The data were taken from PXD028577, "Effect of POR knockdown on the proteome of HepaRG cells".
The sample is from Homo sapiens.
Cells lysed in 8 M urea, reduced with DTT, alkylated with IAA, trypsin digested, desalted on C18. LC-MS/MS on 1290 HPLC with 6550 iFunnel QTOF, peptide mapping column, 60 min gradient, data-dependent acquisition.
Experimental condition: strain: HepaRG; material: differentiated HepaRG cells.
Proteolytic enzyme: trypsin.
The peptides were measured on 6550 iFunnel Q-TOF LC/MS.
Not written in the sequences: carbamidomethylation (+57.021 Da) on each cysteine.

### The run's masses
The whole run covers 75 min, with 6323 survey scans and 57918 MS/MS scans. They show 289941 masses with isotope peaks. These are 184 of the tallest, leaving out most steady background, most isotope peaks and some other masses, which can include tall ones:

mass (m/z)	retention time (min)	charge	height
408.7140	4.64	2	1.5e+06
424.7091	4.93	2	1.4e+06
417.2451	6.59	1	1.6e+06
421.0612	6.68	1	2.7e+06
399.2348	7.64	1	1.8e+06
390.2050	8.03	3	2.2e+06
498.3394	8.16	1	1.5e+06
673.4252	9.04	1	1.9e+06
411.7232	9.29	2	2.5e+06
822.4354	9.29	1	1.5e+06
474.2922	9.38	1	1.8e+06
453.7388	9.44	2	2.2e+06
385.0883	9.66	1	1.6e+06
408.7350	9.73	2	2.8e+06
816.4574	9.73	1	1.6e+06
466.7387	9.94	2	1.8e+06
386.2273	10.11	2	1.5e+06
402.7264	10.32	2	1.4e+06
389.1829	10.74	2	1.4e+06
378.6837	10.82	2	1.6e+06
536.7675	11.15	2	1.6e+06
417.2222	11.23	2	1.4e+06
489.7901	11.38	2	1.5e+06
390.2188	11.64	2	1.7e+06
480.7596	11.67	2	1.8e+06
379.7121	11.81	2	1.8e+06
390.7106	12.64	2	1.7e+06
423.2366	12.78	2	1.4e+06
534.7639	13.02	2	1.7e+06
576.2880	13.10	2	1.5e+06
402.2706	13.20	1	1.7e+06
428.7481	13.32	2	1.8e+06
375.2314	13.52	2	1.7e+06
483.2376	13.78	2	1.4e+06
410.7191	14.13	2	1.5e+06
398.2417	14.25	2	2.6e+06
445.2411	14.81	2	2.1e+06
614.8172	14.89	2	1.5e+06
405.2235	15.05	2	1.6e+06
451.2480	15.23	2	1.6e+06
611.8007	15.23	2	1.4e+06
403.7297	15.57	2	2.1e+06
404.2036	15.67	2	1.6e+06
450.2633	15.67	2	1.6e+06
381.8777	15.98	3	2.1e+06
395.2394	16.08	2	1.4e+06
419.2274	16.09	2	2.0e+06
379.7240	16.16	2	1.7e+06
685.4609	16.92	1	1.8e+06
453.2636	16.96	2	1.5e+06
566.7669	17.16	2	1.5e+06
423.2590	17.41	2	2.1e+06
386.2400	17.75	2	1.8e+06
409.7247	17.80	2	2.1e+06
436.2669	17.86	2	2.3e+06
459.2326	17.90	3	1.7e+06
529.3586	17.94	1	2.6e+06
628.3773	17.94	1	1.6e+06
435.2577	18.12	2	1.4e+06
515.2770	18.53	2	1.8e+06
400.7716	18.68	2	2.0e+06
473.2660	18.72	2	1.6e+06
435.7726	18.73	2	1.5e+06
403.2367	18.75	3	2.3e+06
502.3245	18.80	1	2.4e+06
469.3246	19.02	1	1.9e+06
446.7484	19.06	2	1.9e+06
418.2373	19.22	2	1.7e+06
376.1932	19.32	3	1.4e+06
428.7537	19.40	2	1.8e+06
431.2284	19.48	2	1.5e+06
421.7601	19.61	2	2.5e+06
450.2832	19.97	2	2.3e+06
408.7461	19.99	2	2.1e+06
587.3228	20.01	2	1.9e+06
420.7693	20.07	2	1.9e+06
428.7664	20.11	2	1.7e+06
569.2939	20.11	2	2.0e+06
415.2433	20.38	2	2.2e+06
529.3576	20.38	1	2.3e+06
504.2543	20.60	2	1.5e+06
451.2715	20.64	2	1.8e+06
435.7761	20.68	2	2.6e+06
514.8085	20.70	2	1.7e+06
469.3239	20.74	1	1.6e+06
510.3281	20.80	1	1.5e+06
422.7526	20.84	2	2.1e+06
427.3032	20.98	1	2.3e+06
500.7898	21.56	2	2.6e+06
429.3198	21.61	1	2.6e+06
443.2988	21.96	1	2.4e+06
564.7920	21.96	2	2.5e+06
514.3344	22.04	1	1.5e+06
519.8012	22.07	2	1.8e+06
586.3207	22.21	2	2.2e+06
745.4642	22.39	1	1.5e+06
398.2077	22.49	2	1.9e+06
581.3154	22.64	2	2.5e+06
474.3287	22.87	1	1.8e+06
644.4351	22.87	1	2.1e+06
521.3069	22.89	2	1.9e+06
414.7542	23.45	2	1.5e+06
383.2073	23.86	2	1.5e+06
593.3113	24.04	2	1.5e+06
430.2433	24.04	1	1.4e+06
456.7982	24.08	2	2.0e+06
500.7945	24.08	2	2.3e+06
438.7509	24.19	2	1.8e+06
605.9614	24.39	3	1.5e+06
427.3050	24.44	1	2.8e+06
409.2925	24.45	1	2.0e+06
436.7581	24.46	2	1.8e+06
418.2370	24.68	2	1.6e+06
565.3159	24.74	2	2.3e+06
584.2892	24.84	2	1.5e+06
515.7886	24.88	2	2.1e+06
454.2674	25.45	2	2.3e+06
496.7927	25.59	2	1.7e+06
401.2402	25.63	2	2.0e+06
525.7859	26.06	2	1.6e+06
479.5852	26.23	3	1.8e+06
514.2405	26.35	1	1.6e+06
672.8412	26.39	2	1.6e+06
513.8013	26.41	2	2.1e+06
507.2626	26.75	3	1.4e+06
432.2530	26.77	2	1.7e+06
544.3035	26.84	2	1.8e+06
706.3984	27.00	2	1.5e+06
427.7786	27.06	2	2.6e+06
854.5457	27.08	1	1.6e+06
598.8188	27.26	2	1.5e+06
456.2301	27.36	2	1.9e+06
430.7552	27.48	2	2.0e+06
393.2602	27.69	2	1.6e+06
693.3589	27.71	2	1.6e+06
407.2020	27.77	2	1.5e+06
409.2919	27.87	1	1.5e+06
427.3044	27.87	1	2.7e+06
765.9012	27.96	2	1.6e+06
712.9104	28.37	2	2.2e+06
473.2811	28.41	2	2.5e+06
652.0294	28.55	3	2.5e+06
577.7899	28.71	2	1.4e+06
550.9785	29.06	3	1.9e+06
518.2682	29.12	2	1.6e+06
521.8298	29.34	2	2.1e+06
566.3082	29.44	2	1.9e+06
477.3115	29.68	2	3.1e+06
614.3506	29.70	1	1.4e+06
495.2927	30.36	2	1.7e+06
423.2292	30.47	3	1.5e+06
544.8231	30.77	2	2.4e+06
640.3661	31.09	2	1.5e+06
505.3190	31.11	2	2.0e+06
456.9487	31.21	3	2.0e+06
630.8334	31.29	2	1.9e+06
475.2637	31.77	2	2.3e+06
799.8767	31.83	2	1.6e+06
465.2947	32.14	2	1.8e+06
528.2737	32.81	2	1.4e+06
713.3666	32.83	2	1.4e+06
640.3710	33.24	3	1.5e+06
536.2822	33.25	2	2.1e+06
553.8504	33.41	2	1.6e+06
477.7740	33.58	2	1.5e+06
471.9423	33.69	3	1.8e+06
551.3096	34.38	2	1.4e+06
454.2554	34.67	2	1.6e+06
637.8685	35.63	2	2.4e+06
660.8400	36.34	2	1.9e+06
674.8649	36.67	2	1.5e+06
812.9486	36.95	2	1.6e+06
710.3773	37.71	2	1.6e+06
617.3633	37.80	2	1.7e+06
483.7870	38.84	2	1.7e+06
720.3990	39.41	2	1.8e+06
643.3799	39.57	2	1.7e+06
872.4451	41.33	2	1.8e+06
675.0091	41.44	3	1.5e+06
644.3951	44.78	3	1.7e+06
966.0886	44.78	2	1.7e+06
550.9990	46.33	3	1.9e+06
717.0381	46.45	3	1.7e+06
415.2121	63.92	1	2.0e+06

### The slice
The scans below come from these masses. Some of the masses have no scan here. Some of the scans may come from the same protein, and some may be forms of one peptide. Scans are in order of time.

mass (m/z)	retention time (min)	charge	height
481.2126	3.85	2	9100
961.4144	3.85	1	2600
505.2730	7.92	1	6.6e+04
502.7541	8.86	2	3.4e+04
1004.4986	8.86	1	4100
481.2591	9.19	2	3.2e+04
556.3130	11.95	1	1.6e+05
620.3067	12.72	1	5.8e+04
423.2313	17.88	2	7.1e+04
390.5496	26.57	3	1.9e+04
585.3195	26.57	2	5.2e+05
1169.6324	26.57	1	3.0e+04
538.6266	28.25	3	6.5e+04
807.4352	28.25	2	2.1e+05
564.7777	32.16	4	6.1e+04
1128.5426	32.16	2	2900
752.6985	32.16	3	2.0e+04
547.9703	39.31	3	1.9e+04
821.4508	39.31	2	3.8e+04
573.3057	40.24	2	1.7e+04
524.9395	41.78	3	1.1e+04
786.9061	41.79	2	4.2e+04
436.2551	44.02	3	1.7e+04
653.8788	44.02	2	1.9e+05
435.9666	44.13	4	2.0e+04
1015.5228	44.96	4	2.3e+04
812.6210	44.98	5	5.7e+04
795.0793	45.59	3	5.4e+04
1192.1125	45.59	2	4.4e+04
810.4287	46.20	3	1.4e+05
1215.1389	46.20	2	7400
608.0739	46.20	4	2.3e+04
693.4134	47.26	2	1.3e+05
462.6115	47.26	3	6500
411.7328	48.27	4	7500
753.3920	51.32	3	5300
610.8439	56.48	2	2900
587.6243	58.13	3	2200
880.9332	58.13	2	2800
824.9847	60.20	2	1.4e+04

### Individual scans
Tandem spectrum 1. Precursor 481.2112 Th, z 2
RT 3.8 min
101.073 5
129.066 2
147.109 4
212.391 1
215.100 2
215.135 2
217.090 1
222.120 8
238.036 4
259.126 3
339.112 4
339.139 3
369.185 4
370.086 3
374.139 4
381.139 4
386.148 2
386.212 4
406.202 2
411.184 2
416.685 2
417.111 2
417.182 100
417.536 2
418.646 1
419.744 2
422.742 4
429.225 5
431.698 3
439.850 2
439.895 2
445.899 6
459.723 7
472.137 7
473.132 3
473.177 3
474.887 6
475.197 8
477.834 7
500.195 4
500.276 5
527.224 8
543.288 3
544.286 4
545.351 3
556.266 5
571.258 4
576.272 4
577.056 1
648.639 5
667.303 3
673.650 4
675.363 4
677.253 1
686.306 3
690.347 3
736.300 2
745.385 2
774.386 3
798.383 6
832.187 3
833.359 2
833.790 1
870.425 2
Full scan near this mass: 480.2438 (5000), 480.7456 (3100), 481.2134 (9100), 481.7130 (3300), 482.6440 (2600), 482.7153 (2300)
Fragment annotation: y6 = 576.272, y7 = 736.300, y8 = 833.359, y8++ = 417.182, b2 = 129.066, b4 = 386.148, b5 = 473.177
ID: GAPCSDAAGR (highly likely, 90%)
Source protein: Di-N-acetylchitobiase (CTBS, Q01459)

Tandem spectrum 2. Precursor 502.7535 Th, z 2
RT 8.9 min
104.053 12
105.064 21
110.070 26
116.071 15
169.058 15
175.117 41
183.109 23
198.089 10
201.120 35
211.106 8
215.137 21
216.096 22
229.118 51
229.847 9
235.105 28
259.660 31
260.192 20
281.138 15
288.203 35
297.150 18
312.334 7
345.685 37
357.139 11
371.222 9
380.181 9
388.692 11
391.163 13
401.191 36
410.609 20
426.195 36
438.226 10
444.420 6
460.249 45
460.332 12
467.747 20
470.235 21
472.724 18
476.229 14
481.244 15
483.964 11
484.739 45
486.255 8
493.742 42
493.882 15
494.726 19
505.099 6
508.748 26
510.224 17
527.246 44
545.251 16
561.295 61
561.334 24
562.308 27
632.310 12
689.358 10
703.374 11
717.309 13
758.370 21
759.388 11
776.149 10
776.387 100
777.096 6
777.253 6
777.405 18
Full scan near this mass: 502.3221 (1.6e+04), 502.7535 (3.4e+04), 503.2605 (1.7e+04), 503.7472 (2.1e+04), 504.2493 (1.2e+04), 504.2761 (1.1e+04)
Fragment annotation: y1 = 175.117, y2 = 288.203, y4 = 460.249, y5 = 561.295, y6 = 689.358, y7 = 776.387, y7++ = 388.692, y8++ = 438.226, b2 = 229.118, b5 = 545.251, b7 = 717.309, y7-H2O = 758.370, y7-NH3++ = 380.181, b2-H2O = 211.106, b4-H2O = 426.195, b5-H2O = 527.246, a2 = 201.120, precursor-H2O++ = 493.742, internal SQ = 216.096
ID: EVSQTGDLR (almost certain, 99%)
Source protein: Alpha-aminoadipic semialdehyde synthase, mitochondrial (AASS, Q9UDR5)

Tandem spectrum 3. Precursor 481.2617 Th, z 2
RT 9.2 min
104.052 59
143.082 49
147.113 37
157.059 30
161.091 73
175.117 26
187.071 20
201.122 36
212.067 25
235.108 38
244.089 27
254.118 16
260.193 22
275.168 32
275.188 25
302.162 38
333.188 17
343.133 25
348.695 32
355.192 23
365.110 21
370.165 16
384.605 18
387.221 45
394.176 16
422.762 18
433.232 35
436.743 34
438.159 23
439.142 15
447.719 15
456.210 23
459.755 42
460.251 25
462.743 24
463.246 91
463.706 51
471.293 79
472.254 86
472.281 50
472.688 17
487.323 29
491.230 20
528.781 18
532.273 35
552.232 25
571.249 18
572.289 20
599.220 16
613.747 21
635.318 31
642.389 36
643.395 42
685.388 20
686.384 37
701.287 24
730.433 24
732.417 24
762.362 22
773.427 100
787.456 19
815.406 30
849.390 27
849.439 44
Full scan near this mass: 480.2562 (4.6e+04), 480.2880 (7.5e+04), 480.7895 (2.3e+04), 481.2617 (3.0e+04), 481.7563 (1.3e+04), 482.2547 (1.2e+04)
Fragment annotation: y1 = 147.113, y2 = 275.168, y4 = 471.293, y5 = 642.389, y6 = 773.427, y6++ = 387.221, b4 = 491.230, b7 = 815.406, b5-NH3 = 571.249, a2 = 161.091, precursor-H2O++ = 472.254, imm. M = 104.052
ID: STMK(carb)PVQK (highly likely, 90%)
Source protein: Endoplasmic reticulum chaperone BiP (HSPA5, P11021)

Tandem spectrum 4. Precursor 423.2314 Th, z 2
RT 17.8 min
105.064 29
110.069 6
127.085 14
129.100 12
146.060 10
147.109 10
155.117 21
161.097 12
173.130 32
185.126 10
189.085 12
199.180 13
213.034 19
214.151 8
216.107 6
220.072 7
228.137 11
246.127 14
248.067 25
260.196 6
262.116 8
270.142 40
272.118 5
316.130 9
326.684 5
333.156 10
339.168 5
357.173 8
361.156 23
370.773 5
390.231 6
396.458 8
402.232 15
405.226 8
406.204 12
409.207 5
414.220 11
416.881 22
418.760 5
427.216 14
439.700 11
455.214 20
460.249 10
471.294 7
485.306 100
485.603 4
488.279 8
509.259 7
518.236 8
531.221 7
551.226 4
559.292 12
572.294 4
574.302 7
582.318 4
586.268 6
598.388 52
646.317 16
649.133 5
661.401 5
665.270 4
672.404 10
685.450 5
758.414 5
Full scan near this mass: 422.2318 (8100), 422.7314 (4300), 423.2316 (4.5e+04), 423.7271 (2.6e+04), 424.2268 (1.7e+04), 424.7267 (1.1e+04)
Fragment annotation: y2 = 260.196, y4 = 485.306, y5 = 598.388, y6 = 758.414, b2 = 248.067, b3 = 361.156, b5 = 586.268, a2 = 220.072, a3 = 333.156, precursor-H2O++ = 414.220
ID: SCLPQIK (highly likely, 85%)
Source protein: Copine-3 (CPNE3, O75131)

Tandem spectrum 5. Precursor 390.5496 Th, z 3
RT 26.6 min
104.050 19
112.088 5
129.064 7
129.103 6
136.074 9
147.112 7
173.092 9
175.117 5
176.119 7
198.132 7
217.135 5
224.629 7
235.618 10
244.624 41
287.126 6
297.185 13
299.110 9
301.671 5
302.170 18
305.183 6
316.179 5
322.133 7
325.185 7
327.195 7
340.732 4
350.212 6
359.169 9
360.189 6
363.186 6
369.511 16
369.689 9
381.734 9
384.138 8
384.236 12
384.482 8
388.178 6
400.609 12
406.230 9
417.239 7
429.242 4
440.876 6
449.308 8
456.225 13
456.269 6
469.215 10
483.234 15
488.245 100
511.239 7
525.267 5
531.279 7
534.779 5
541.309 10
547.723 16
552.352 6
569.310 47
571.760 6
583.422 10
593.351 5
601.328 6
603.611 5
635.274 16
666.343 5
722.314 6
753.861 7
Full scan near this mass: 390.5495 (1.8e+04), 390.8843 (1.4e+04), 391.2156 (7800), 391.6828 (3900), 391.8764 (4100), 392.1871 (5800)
Fragment annotation: y1 = 175.117, y4 = 488.245, y4++ = 244.624, y5 = 601.328, y7++ = 406.230, b4 = 359.169, b5 = 456.225, b6 = 569.310, y4-H2O++ = 235.618, a2 = 217.135, a6 = 541.309, internal IGGP = 325.185, imm. M = 104.050
ID: MIGGPILPSER (highly likely, 95%)
Source protein: Alpha-aminoadipic semialdehyde dehydrogenase (ALDH7A1, P49419)

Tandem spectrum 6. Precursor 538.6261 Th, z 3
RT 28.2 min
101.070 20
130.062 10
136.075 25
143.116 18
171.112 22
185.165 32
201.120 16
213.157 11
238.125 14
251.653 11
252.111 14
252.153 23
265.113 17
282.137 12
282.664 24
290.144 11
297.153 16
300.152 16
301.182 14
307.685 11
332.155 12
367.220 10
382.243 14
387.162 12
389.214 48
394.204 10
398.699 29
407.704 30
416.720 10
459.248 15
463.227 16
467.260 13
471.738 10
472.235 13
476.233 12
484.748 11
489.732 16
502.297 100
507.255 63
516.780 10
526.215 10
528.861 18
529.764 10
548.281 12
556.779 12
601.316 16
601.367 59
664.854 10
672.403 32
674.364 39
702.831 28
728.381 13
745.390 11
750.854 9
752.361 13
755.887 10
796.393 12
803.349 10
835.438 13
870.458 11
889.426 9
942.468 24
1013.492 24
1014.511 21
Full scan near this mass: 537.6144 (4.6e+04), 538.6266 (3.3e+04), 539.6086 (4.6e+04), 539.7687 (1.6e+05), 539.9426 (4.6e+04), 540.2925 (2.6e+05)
Fragment annotation: y2 = 290.144, y3 = 389.214, y4 = 502.297, y4++ = 251.653, y5 = 601.367, y5++ = 301.182, y6 = 672.403, b4 = 297.153, b6 = 467.260, b10 = 942.468, b11 = 1013.492, y8-NH3 = 870.458, y9-H2O++ = 516.780, b9-H2O = 796.393, imm. Q = 101.070, imm. Y = 136.075
ID: APGAIGPYSQAVLVDR (highly likely, 90%)
Source protein: 2-iminobutanoate/2-iminopropanoate deaminase (RIDA, P52758)

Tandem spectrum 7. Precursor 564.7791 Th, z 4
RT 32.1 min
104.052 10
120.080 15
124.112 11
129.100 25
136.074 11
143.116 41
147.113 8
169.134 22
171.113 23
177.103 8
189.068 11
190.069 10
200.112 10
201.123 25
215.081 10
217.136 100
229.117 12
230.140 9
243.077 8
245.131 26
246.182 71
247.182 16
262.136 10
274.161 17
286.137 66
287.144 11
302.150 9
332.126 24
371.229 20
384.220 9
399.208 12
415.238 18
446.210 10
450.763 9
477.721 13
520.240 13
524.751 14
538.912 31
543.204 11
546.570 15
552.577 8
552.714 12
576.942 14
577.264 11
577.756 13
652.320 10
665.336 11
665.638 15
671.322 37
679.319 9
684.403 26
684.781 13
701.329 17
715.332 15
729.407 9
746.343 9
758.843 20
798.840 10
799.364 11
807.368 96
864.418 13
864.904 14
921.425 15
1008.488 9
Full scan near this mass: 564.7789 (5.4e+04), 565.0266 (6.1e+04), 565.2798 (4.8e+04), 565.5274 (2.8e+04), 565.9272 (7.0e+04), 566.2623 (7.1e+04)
Fragment annotation: y1 = 147.113, y2 = 246.182, y7 = 799.364, y13++ = 701.329, y14++ = 758.843, y15++ = 807.368, y17++ = 921.425, y18+++ = 652.320, y19+++ = 671.322, b2 = 245.131, b3 = 302.150, b4 = 415.238, a2 = 217.136, a3 = 274.161, internal GLD = 286.137, imm. M = 104.052, imm. Y = 136.074
ID: IMGLDLPDGGHLTHGYMSDVK (highly likely, 90%)
Source protein: Serine hydroxymethyltransferase, mitochondrial (SHMT2, P34897)

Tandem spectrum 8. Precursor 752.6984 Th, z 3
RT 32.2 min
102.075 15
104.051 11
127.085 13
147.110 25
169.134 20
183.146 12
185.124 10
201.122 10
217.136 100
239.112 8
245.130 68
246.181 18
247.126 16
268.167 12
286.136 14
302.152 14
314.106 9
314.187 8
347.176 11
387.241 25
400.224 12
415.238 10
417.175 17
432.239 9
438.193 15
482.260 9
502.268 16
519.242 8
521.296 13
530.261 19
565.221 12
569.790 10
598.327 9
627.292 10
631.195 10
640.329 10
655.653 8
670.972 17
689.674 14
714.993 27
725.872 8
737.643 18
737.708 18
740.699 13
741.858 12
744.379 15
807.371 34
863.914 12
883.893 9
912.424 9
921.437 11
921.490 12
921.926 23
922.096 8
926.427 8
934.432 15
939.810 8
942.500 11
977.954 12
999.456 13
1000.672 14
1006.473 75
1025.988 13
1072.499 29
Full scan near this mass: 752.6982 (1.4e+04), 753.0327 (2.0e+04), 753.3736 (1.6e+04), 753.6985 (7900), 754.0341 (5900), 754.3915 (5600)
The same neutral mass as scan 7, in a different charge state and at about the same time. The peaks in common include that scan's b2, b3, b4, y2, y15++ and y17++.
Fragment annotation: y2 = 246.181, y9++ = 519.242, y15++ = 807.371, y16++ = 863.914, y17++ = 921.437, y18++ = 977.954, y19++ = 1006.473, b2 = 245.130, b3 = 302.152, b4 = 415.238, b5 = 530.261, y17-H2O++ = 912.424, a2 = 217.136, a4 = 387.241, a5 = 502.268, imm. M = 104.051
ID: IMGLDLPDGGHLTHGYMSDVK (highly likely, 90%)
Source protein: Serine hydroxymethyltransferase, mitochondrial (SHMT2, P34897)

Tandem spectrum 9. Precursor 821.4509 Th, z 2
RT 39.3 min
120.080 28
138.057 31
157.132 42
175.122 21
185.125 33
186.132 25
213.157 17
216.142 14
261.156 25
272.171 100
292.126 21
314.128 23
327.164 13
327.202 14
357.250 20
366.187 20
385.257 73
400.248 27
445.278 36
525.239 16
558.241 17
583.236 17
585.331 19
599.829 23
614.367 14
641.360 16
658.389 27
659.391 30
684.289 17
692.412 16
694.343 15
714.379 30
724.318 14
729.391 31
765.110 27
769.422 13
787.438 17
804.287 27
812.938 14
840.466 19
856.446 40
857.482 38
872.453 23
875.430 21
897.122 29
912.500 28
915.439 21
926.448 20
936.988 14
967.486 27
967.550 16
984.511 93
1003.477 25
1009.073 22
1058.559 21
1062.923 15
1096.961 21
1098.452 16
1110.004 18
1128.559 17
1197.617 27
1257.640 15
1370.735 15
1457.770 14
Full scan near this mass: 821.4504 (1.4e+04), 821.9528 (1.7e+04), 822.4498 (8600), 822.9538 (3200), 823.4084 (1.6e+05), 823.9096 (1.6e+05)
Fragment annotation: y1 = 175.122, y2 = 272.171, y3 = 385.257, y5 = 585.331, y6 = 714.379, y8 = 856.446, y9 = 984.511, y11 = 1197.617, y13 = 1457.770, y13++ = 729.391, b2 = 185.125, b4 = 445.278, b6 = 658.389, b8 = 857.482, b12 = 1257.640, b13 = 1370.735, y9-NH3 = 967.486, b6-NH3 = 641.360, b7-NH3 = 769.422, b8-NH3 = 840.466, a2 = 157.132, precursor-NH3++ = 812.938, internal FL = 261.156, internal LNV = 327.202, imm. F = 120.080
ID: LAFLNVQAAEEALPR (almost certain, 99%)
Source protein: Glycerol-3-phosphate dehydrogenase, mitochondrial (GPD2, P43304)

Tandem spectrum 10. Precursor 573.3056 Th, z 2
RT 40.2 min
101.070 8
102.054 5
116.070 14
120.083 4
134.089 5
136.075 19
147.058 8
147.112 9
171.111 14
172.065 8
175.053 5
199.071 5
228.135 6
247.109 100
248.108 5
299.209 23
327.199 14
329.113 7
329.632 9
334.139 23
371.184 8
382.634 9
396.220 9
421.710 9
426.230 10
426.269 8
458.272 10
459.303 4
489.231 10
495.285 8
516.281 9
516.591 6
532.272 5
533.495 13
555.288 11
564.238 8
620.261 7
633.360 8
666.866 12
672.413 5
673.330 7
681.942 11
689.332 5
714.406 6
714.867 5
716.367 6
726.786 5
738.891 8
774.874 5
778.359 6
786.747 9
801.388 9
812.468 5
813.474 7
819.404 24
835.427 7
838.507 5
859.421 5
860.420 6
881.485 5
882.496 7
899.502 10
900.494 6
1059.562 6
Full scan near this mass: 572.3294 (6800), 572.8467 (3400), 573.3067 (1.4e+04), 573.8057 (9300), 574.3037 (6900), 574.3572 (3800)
Fragment annotation: y1 = 147.112, y6 = 812.468, y7 = 899.502, b2 = 247.109, b3 = 334.139, y7-H2O = 881.485, imm. F = 120.083
ID: M(ox)VSFRSKFK (more likely than not, 80%)
Source protein: Ubiquitin carboxyl-terminal hydrolase 14 (USP14, P54578), if the peptide is right

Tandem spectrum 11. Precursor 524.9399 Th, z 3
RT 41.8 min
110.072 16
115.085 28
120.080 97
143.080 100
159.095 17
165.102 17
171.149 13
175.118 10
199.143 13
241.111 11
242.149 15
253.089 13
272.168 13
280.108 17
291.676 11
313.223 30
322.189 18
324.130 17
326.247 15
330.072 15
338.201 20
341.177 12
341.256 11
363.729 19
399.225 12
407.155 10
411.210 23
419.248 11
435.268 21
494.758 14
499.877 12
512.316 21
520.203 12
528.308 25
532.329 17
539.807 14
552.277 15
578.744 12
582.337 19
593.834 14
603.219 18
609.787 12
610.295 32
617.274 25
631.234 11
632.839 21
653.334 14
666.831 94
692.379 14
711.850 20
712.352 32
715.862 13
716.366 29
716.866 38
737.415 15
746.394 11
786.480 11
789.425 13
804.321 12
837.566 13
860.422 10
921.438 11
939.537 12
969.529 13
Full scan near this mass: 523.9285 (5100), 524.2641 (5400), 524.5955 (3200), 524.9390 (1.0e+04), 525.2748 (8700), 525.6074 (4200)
Fragment annotation: y1 = 175.118, y2 = 322.189, y3 = 435.268, y4 = 582.337, y4++ = 291.676, y6 = 860.422, y7++ = 494.758, y8++ = 552.277, y9++ = 609.787, y11++ = 715.862, b1 = 143.080, b2 = 242.149, a1 = 115.085, imm. F = 120.080
ID: (carb)-VVLDDKDYFLFR (highly likely, 85%)
Source protein: 10 kDa heat shock protein, mitochondrial (HSPE1, P61604)

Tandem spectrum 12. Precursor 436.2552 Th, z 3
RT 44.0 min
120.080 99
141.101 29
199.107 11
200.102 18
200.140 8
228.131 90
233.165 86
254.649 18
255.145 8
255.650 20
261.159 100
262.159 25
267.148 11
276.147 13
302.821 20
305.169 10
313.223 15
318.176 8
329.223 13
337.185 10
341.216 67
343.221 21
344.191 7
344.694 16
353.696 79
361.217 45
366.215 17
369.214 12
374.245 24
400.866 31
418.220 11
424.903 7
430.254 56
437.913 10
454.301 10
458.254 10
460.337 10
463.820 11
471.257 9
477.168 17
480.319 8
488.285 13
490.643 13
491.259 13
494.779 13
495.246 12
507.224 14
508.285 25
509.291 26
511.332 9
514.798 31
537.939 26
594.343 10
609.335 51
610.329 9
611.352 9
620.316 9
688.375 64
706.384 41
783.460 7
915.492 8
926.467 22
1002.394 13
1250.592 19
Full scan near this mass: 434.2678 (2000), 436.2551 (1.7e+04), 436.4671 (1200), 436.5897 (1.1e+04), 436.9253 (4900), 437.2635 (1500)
Fragment annotation: y3 = 361.217, y4 = 508.285, y4++ = 254.649, y5 = 609.335, y5++ = 305.169, y6 = 706.384, y6++ = 353.696, b2 = 261.159, b3 = 374.245, b4 = 488.285, y3-NH3 = 344.191, y4-NH3 = 491.259, y6-H2O = 688.375, y6-H2O++ = 344.694, y8-H2O = 915.492, y8-H2O++ = 458.254, y9-H2O++ = 514.798, b4-NH3 = 471.257, a2 = 233.165, precursor-H2O+++ = 430.254, internal PT = 199.107, internal LN-CO = 200.140, internal LN = 228.131, internal ILN = 341.216, internal ILNL = 454.301, imm. F = 120.080
ID: FILNLPTFSVR (almost certain, 99%)
Source protein: Proteasome subunit beta type-2 (PSMB2, P49721)

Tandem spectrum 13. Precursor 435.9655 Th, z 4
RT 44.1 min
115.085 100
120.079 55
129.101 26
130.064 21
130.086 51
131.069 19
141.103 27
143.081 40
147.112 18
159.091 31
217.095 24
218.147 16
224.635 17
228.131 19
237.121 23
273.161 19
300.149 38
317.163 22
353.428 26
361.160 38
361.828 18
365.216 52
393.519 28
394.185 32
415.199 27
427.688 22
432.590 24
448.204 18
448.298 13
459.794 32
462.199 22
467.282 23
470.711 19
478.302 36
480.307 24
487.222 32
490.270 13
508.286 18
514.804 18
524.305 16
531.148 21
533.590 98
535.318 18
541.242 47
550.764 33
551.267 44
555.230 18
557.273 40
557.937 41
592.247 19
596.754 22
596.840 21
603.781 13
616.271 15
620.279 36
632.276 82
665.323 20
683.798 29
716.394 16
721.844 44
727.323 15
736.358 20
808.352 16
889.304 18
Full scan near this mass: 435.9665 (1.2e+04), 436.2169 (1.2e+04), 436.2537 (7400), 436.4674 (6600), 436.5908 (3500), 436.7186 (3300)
Fragment annotation: y1 = 147.112, y2 = 218.147, y3 = 365.216, y4 = 478.302, y5 = 535.318, y12++ = 721.844, b2 = 143.081, y1-H2O = 129.101, y1-NH3 = 130.086, a2 = 115.085, internal AGV = 228.131, imm. F = 120.079, imm. W = 159.091
ID: AAGVNVEPFWPGLFAK and a potassium ion in place of a proton (+37.956 Da), position not fixed by the fragments (about even, 40%)
Source protein: Large ribosomal subunit protein P1 (RPLP1, P05386), if the peptide is right

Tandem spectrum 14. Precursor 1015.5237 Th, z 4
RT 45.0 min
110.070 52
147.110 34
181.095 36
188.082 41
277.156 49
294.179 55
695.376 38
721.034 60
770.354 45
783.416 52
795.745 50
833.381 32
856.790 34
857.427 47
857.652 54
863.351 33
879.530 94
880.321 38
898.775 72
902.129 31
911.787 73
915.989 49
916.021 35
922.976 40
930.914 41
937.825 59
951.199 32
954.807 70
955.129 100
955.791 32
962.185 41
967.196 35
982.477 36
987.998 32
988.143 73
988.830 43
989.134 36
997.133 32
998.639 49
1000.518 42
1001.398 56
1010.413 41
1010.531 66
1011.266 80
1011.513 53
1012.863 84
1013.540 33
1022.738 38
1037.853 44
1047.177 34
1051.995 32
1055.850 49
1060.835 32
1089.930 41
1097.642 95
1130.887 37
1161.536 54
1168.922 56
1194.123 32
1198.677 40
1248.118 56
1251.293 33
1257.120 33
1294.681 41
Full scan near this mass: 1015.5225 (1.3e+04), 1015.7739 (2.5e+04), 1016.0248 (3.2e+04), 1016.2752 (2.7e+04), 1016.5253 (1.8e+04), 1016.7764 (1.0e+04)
Fragment annotation: y1 = 147.110, y2 = 294.179, y7 = 879.530, y9 = 1097.642, y10 = 1198.677, y13++ = 783.416, y22++ = 1194.123, b7 = 770.354, b10 = 1161.536, b28+++ = 988.143, b30+++ = 1060.835, b32+++ = 1130.887, y2-NH3 = 277.156, precursor-NH3++++ = 1011.266, imm. H = 110.070, precursor-NH3++++ M+1 = 1011.513
ID: VMDRPGNYVEPTIVTGLGHDASIAHTETFAPILYVFK (highly likely, 90%)
Source protein: Alpha-aminoadipic semialdehyde dehydrogenase (ALDH7A1, P49419)

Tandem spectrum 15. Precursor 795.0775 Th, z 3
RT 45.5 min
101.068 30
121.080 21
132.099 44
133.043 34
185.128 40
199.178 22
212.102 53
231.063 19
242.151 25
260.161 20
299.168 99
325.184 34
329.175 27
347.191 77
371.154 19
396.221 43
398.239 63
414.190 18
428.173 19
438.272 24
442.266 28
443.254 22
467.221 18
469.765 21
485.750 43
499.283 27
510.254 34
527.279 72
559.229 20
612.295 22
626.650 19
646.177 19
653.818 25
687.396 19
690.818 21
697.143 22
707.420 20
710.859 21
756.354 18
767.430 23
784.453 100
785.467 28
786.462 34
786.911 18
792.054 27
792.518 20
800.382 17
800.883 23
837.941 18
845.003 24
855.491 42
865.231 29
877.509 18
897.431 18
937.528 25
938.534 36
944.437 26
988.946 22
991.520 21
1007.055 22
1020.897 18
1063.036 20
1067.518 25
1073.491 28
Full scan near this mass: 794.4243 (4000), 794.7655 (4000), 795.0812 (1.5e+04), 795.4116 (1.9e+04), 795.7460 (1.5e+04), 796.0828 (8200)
Fragment annotation: y1 = 132.099, y2 = 260.161, y3 = 347.191, y6 = 687.396, y7 = 784.453, y8 = 855.491, b2 = 185.128, b3 = 299.168, b4 = 398.239, b5 = 527.279, b9 = 897.431, b11 = 1067.518, y2-H2O = 242.151, y4-H2O = 442.266, y4-NH3 = 443.254, y7-NH3 = 767.430, b5-NH3 = 510.254, a5 = 499.283, internal PNI = 325.184, internal PDGT = 371.154, internal LAPN = 396.221, internal PDGTG = 428.173, internal PNII = 438.272, imm. C(cam) = 133.043
ID: ALNVEPDGTGLTCSLAPNIISQL (almost certain, 99%)
Source protein: Peroxiredoxin-5, mitochondrial (PRDX5, P30044)

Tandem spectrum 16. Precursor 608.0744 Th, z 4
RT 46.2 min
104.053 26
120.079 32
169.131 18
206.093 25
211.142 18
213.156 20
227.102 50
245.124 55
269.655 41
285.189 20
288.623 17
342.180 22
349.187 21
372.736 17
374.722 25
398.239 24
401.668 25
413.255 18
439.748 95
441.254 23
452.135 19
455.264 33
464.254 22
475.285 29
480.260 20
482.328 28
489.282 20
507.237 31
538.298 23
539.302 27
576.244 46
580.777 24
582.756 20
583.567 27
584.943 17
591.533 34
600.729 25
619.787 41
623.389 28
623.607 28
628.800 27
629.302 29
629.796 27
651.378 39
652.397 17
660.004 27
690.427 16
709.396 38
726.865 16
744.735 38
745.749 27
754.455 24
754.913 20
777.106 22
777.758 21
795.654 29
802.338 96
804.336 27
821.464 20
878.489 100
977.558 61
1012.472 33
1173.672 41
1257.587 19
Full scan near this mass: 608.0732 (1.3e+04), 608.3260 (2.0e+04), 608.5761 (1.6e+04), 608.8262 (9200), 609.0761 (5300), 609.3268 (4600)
Fragment annotation: y5 = 576.244, y5++ = 288.623, y7 = 802.338, y7++ = 401.668, y9 = 1012.472, y11++ = 628.800, y13++ = 726.865, b5 = 464.254, b7 = 690.427, b8 = 821.464, b9 = 878.489, b9++ = 439.748, b10 = 977.558, b10++ = 489.282, b12 = 1173.672, b14++ = 709.396, y11-H2O++ = 619.787, internal PFP = 342.180, internal PFPI = 455.264, internal PVPFP = 538.298, imm. M = 104.053, imm. F = 120.079, y11++ M+1 = 629.302
ID: AVVHGILMGVPVPFPIPEPDGCK (highly likely, 90%)
Source protein: NPC intracellular cholesterol transporter 2 (NPC2, P61916)

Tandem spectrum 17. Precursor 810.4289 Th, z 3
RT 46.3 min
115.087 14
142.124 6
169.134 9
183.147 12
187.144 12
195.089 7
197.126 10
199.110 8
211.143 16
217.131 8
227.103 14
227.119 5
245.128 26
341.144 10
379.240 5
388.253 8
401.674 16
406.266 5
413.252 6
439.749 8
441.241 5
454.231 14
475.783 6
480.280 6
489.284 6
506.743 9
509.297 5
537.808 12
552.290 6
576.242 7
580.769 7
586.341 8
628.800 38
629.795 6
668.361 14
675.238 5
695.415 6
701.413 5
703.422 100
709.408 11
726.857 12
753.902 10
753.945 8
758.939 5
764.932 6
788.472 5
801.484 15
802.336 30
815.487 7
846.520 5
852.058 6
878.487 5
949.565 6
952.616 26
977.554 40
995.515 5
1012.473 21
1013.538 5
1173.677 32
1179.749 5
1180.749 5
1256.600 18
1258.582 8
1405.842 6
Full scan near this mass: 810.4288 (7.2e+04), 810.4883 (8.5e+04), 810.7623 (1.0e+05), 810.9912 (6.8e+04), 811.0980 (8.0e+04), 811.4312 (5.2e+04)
Same neutral mass as scan 16, at another charge and at about the same time. Shared peaks include that scan's b12, b14++, y5, y7, y7++, y9, y11++ and y13++.
Fragment annotation: y5 = 576.242, y7 = 802.336, y7++ = 401.674, y9 = 1012.473, y9++ = 506.743, y11 = 1256.600, y11++ = 628.800, y13++ = 726.857, b9 = 878.487, b9++ = 439.749, b10 = 977.554, b10++ = 489.284, b11++ = 537.808, b12 = 1173.677, b14++ = 709.408, b10-H2O++ = 480.280, a10 = 949.565
ID: AVVHGILMGVPVPFPIPEPDGCK (highly likely, 90%)
Source protein: NPC intracellular cholesterol transporter 2 (NPC2, P61916)
Probable co-eluting peptide: ITPENLPQILLQLK, charge 2, m/z 810.49; its peaks: y3 = 388.253, b6 = 668.361, y8 = 952.616, y10 = 1179.749, y12 = 1405.842

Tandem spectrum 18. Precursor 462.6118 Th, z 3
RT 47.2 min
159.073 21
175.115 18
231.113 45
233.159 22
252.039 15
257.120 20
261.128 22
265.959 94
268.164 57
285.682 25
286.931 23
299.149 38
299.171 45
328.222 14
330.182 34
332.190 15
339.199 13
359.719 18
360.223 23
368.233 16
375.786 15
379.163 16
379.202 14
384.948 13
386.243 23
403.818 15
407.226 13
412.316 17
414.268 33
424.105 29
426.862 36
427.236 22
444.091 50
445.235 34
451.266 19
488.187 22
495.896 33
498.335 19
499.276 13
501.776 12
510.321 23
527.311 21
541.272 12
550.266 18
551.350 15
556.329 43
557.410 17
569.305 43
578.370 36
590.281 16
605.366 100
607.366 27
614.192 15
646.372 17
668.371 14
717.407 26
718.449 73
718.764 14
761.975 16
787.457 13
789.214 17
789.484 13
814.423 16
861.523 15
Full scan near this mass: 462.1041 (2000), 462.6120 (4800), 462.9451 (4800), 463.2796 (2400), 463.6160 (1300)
Fragment annotation: y5 = 605.366, y6 = 718.449, y7 = 789.484, y11++ = 578.370, b2 = 231.113, b3 = 330.182, b4 = 427.236, b7 = 668.371, y7-H2O++ = 386.243, internal PVA = 268.164, internal PVAA = 339.199
ID: MVVPVAALFTPLK (almost certain, 99%)
Source protein: Protein transport protein Sec23A (SEC23A, Q15436)

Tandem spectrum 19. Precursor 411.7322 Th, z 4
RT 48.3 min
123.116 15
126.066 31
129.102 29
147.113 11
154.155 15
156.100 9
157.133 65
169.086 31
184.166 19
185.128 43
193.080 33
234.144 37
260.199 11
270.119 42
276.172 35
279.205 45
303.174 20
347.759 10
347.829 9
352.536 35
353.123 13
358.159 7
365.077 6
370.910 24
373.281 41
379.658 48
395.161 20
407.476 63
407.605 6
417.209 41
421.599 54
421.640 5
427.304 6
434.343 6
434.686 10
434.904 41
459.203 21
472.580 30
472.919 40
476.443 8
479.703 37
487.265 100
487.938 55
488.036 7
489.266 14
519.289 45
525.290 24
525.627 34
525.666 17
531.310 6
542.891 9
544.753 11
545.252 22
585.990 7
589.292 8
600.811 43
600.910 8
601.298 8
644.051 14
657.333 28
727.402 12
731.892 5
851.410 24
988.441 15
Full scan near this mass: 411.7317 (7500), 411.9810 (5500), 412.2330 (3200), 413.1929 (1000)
Fragment annotation: y1 = 147.113, y2 = 260.199, y3 = 373.281, y5++ = 279.205, y13+++ = 487.265, b2 = 185.128, b9 = 988.441, y1-H2O = 129.102, a2 = 157.133, precursor-NH3++++ = 407.476
ID: ALTGHLEEVVLALLK with a calcium ion in place of two protons (+37.947 Da) (unlocalised) (highly likely, 90%)
Source protein: Annexin A1 (ANXA1, P04083)

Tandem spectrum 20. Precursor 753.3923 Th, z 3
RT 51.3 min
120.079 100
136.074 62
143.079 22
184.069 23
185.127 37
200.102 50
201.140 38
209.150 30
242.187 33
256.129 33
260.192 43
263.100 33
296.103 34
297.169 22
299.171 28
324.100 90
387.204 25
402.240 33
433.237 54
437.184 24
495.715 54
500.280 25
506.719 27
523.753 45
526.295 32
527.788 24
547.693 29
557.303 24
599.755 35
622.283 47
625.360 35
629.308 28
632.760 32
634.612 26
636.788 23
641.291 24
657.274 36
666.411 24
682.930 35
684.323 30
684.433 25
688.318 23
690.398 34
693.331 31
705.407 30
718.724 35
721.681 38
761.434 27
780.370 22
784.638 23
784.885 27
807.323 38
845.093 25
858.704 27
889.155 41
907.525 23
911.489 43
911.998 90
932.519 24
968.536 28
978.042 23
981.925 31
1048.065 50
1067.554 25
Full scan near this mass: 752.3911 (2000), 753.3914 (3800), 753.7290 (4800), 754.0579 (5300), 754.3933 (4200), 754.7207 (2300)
Fragment annotation: y5 = 690.398, y6 = 761.434, y16++ = 911.489, y18++ = 1048.065, b2 = 324.100, b3 = 437.184, y2-H2O = 242.187, a2 = 296.103, internal QLG = 299.171, imm. F = 120.079, imm. Y = 136.074, y16++ M+1 = 911.998
ID: YCIGLNETQLGIIAPFWLK with a sodium ion in place of a proton (+21.982 Da) (unlocalised) (about even, 40%)
Source protein: Enoyl-CoA delta isomerase 1, mitochondrial (ECI1, P42126), if the peptide is right

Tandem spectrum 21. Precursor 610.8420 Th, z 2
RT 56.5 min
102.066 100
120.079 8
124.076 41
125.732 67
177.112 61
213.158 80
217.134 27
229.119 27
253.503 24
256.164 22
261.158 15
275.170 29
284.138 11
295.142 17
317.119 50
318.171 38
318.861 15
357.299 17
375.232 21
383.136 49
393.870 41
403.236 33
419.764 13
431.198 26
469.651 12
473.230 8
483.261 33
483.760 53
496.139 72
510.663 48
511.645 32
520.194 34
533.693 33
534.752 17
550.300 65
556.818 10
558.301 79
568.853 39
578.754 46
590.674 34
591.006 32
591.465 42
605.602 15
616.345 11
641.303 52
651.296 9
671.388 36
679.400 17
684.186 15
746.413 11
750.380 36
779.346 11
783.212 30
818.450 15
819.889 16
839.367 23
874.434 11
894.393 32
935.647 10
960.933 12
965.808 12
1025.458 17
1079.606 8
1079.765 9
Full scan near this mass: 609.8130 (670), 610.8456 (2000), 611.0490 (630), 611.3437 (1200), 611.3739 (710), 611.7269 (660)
Fragment annotation: y2 = 275.170, y4 = 558.301, y5 = 671.388, y6 = 818.450, y7++ = 483.261, b2 = 256.164, b3 = 403.236, b4 = 550.300, a3 = 375.232, imm. F = 120.079
ID: (carb)-VIFFLPWQK (highly likely, 90%)
Source protein: Glycerol-3-phosphate dehydrogenase, mitochondrial (GPD2, P43304)

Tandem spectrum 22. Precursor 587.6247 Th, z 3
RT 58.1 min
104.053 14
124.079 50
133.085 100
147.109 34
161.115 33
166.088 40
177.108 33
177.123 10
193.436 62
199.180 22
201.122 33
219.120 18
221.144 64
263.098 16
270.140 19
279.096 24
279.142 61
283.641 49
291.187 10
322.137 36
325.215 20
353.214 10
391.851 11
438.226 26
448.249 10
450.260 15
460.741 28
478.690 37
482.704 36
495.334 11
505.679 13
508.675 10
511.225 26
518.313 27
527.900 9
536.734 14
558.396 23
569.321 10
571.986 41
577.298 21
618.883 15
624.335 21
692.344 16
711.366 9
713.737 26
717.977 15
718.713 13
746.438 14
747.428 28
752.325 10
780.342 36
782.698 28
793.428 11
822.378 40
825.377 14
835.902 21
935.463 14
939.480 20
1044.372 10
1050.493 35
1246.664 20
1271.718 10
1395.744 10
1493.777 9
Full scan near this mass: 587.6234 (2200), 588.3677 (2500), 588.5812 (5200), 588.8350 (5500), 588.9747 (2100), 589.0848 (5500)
Fragment annotation: y1 = 147.109, y5 = 577.298, y7 = 822.378, y8 = 935.463, y9 = 1050.493, b3 = 322.137, b6 = 711.366, b8 = 939.480, imm. M = 104.053
ID: SSFIIYDIMNELMGK (highly likely, 90%)
Source protein: Small ribosomal subunit protein mS39 (PTCD3, Q96EY7)

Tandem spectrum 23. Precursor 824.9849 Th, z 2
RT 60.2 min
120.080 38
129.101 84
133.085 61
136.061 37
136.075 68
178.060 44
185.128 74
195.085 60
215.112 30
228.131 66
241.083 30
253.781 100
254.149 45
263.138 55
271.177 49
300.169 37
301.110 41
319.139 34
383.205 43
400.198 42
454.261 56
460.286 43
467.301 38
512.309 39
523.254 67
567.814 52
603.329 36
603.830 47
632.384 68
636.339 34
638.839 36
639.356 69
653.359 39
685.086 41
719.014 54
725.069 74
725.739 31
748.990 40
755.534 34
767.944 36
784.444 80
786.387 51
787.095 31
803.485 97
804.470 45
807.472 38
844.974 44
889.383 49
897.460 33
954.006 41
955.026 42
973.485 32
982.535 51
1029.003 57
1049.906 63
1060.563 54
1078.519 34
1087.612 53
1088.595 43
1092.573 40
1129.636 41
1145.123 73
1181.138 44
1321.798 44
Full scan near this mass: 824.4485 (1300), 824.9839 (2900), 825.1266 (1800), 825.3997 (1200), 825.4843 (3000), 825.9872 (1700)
Fragment annotation: y7 = 755.534, y11++ = 632.384, y14++ = 767.944, b2 = 228.131, b5 = 523.254, b6 = 636.339, b7++ = 383.205, b10 = 1092.573, b11++ = 603.329, b12++ = 638.839, y1-H2O = 129.101, b11++ M+1 = 603.830
ID: (carb)-ALTGHLEEVVLALLK (less likely, 25%)
Source protein: Annexin A1 (ANXA1, P04083), if the peptide is right

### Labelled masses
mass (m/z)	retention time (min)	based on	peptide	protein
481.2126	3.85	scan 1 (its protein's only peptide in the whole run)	GAPCSDAAGR	CTBS (rests on one peptide)
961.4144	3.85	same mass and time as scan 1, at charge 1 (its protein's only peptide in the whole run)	GAPCSDAAGR	CTBS (rests on one peptide)
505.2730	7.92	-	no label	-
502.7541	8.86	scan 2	EVSQTGDLR	AASS
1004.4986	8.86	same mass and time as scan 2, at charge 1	EVSQTGDLR	AASS
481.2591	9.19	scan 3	STMK(carb)PVQK	HSPA5
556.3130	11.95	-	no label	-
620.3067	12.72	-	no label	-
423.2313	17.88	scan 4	SCLPQIK	CPNE3
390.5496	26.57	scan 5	MIGGPILPSER	ALDH7A1
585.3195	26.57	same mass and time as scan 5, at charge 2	MIGGPILPSER	ALDH7A1
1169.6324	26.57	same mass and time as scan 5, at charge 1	MIGGPILPSER	ALDH7A1
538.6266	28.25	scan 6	APGAIGPYSQAVLVDR	RIDA
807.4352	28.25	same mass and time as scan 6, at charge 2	APGAIGPYSQAVLVDR	RIDA
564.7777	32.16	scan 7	IMGLDLPDGGHLTHGYMSDVK	SHMT2
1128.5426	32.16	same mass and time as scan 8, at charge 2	IMGLDLPDGGHLTHGYMSDVK	SHMT2
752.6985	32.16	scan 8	IMGLDLPDGGHLTHGYMSDVK	SHMT2
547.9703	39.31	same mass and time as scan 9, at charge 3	LAFLNVQAAEEALPR	GPD2
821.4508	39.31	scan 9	LAFLNVQAAEEALPR	GPD2
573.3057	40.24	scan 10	M(ox)VSFRSKFK (uncertain)	USP14, if the peptide is right
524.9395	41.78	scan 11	(carb)-VVLDDKDYFLFR	HSPE1
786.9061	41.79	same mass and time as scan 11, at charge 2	(carb)-VVLDDKDYFLFR	HSPE1
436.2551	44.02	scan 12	FILNLPTFSVR	PSMB2
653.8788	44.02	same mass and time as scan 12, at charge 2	FILNLPTFSVR	PSMB2
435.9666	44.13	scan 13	AAGVNVEPFWPGLFAK with a potassium ion in place of a proton (+37.956 Da); the site is not settled (only a guess)	RPLP1, if the peptide is right
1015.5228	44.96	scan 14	VMDRPGNYVEPTIVTGLGHDASIAHTETFAPILYVFK	ALDH7A1
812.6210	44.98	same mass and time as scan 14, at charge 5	VMDRPGNYVEPTIVTGLGHDASIAHTETFAPILYVFK	ALDH7A1
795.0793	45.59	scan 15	ALNVEPDGTGLTCSLAPNIISQL	PRDX5
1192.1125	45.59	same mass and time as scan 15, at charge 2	ALNVEPDGTGLTCSLAPNIISQL	PRDX5
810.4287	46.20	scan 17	AVVHGILMGVPVPFPIPEPDGCK	NPC2
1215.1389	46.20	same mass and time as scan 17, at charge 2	AVVHGILMGVPVPFPIPEPDGCK	NPC2
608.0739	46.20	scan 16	AVVHGILMGVPVPFPIPEPDGCK	NPC2
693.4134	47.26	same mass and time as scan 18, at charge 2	MVVPVAALFTPLK	SEC23A
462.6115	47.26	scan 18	MVVPVAALFTPLK	SEC23A
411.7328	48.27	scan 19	ALTGHLEEVVLALLK and a calcium ion in place of two protons (+37.947 Da), position not fixed by the fragments	ANXA1
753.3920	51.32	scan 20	YCIGLNETQLGIIAPFWLK plus a sodium ion in place of a proton (+21.982 Da), site not determined (only a guess)	ECI1, if the peptide is right
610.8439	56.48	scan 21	(carb)-VIFFLPWQK	GPD2
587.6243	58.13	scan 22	SSFIIYDIMNELMGK	PTCD3
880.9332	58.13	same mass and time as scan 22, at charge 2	SSFIIYDIMNELMGK	PTCD3
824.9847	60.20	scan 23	(carb)-ALTGHLEEVVLALLK (only a guess)	ANXA1, if the peptide is right

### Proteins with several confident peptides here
- Scans 5 and 14: 2 peptides of Alpha-aminoadipic semialdehyde dehydrogenase (ALDH7A1, P49419). These scans cover residues 163-173 and 401-437 of its 539 residues.
- Scans 9 and 21: 2 peptides of Glycerol-3-phosphate dehydrogenase, mitochondrial (GPD2, P43304). These scans cover residues 340-348 and 558-572 of its 727 residues.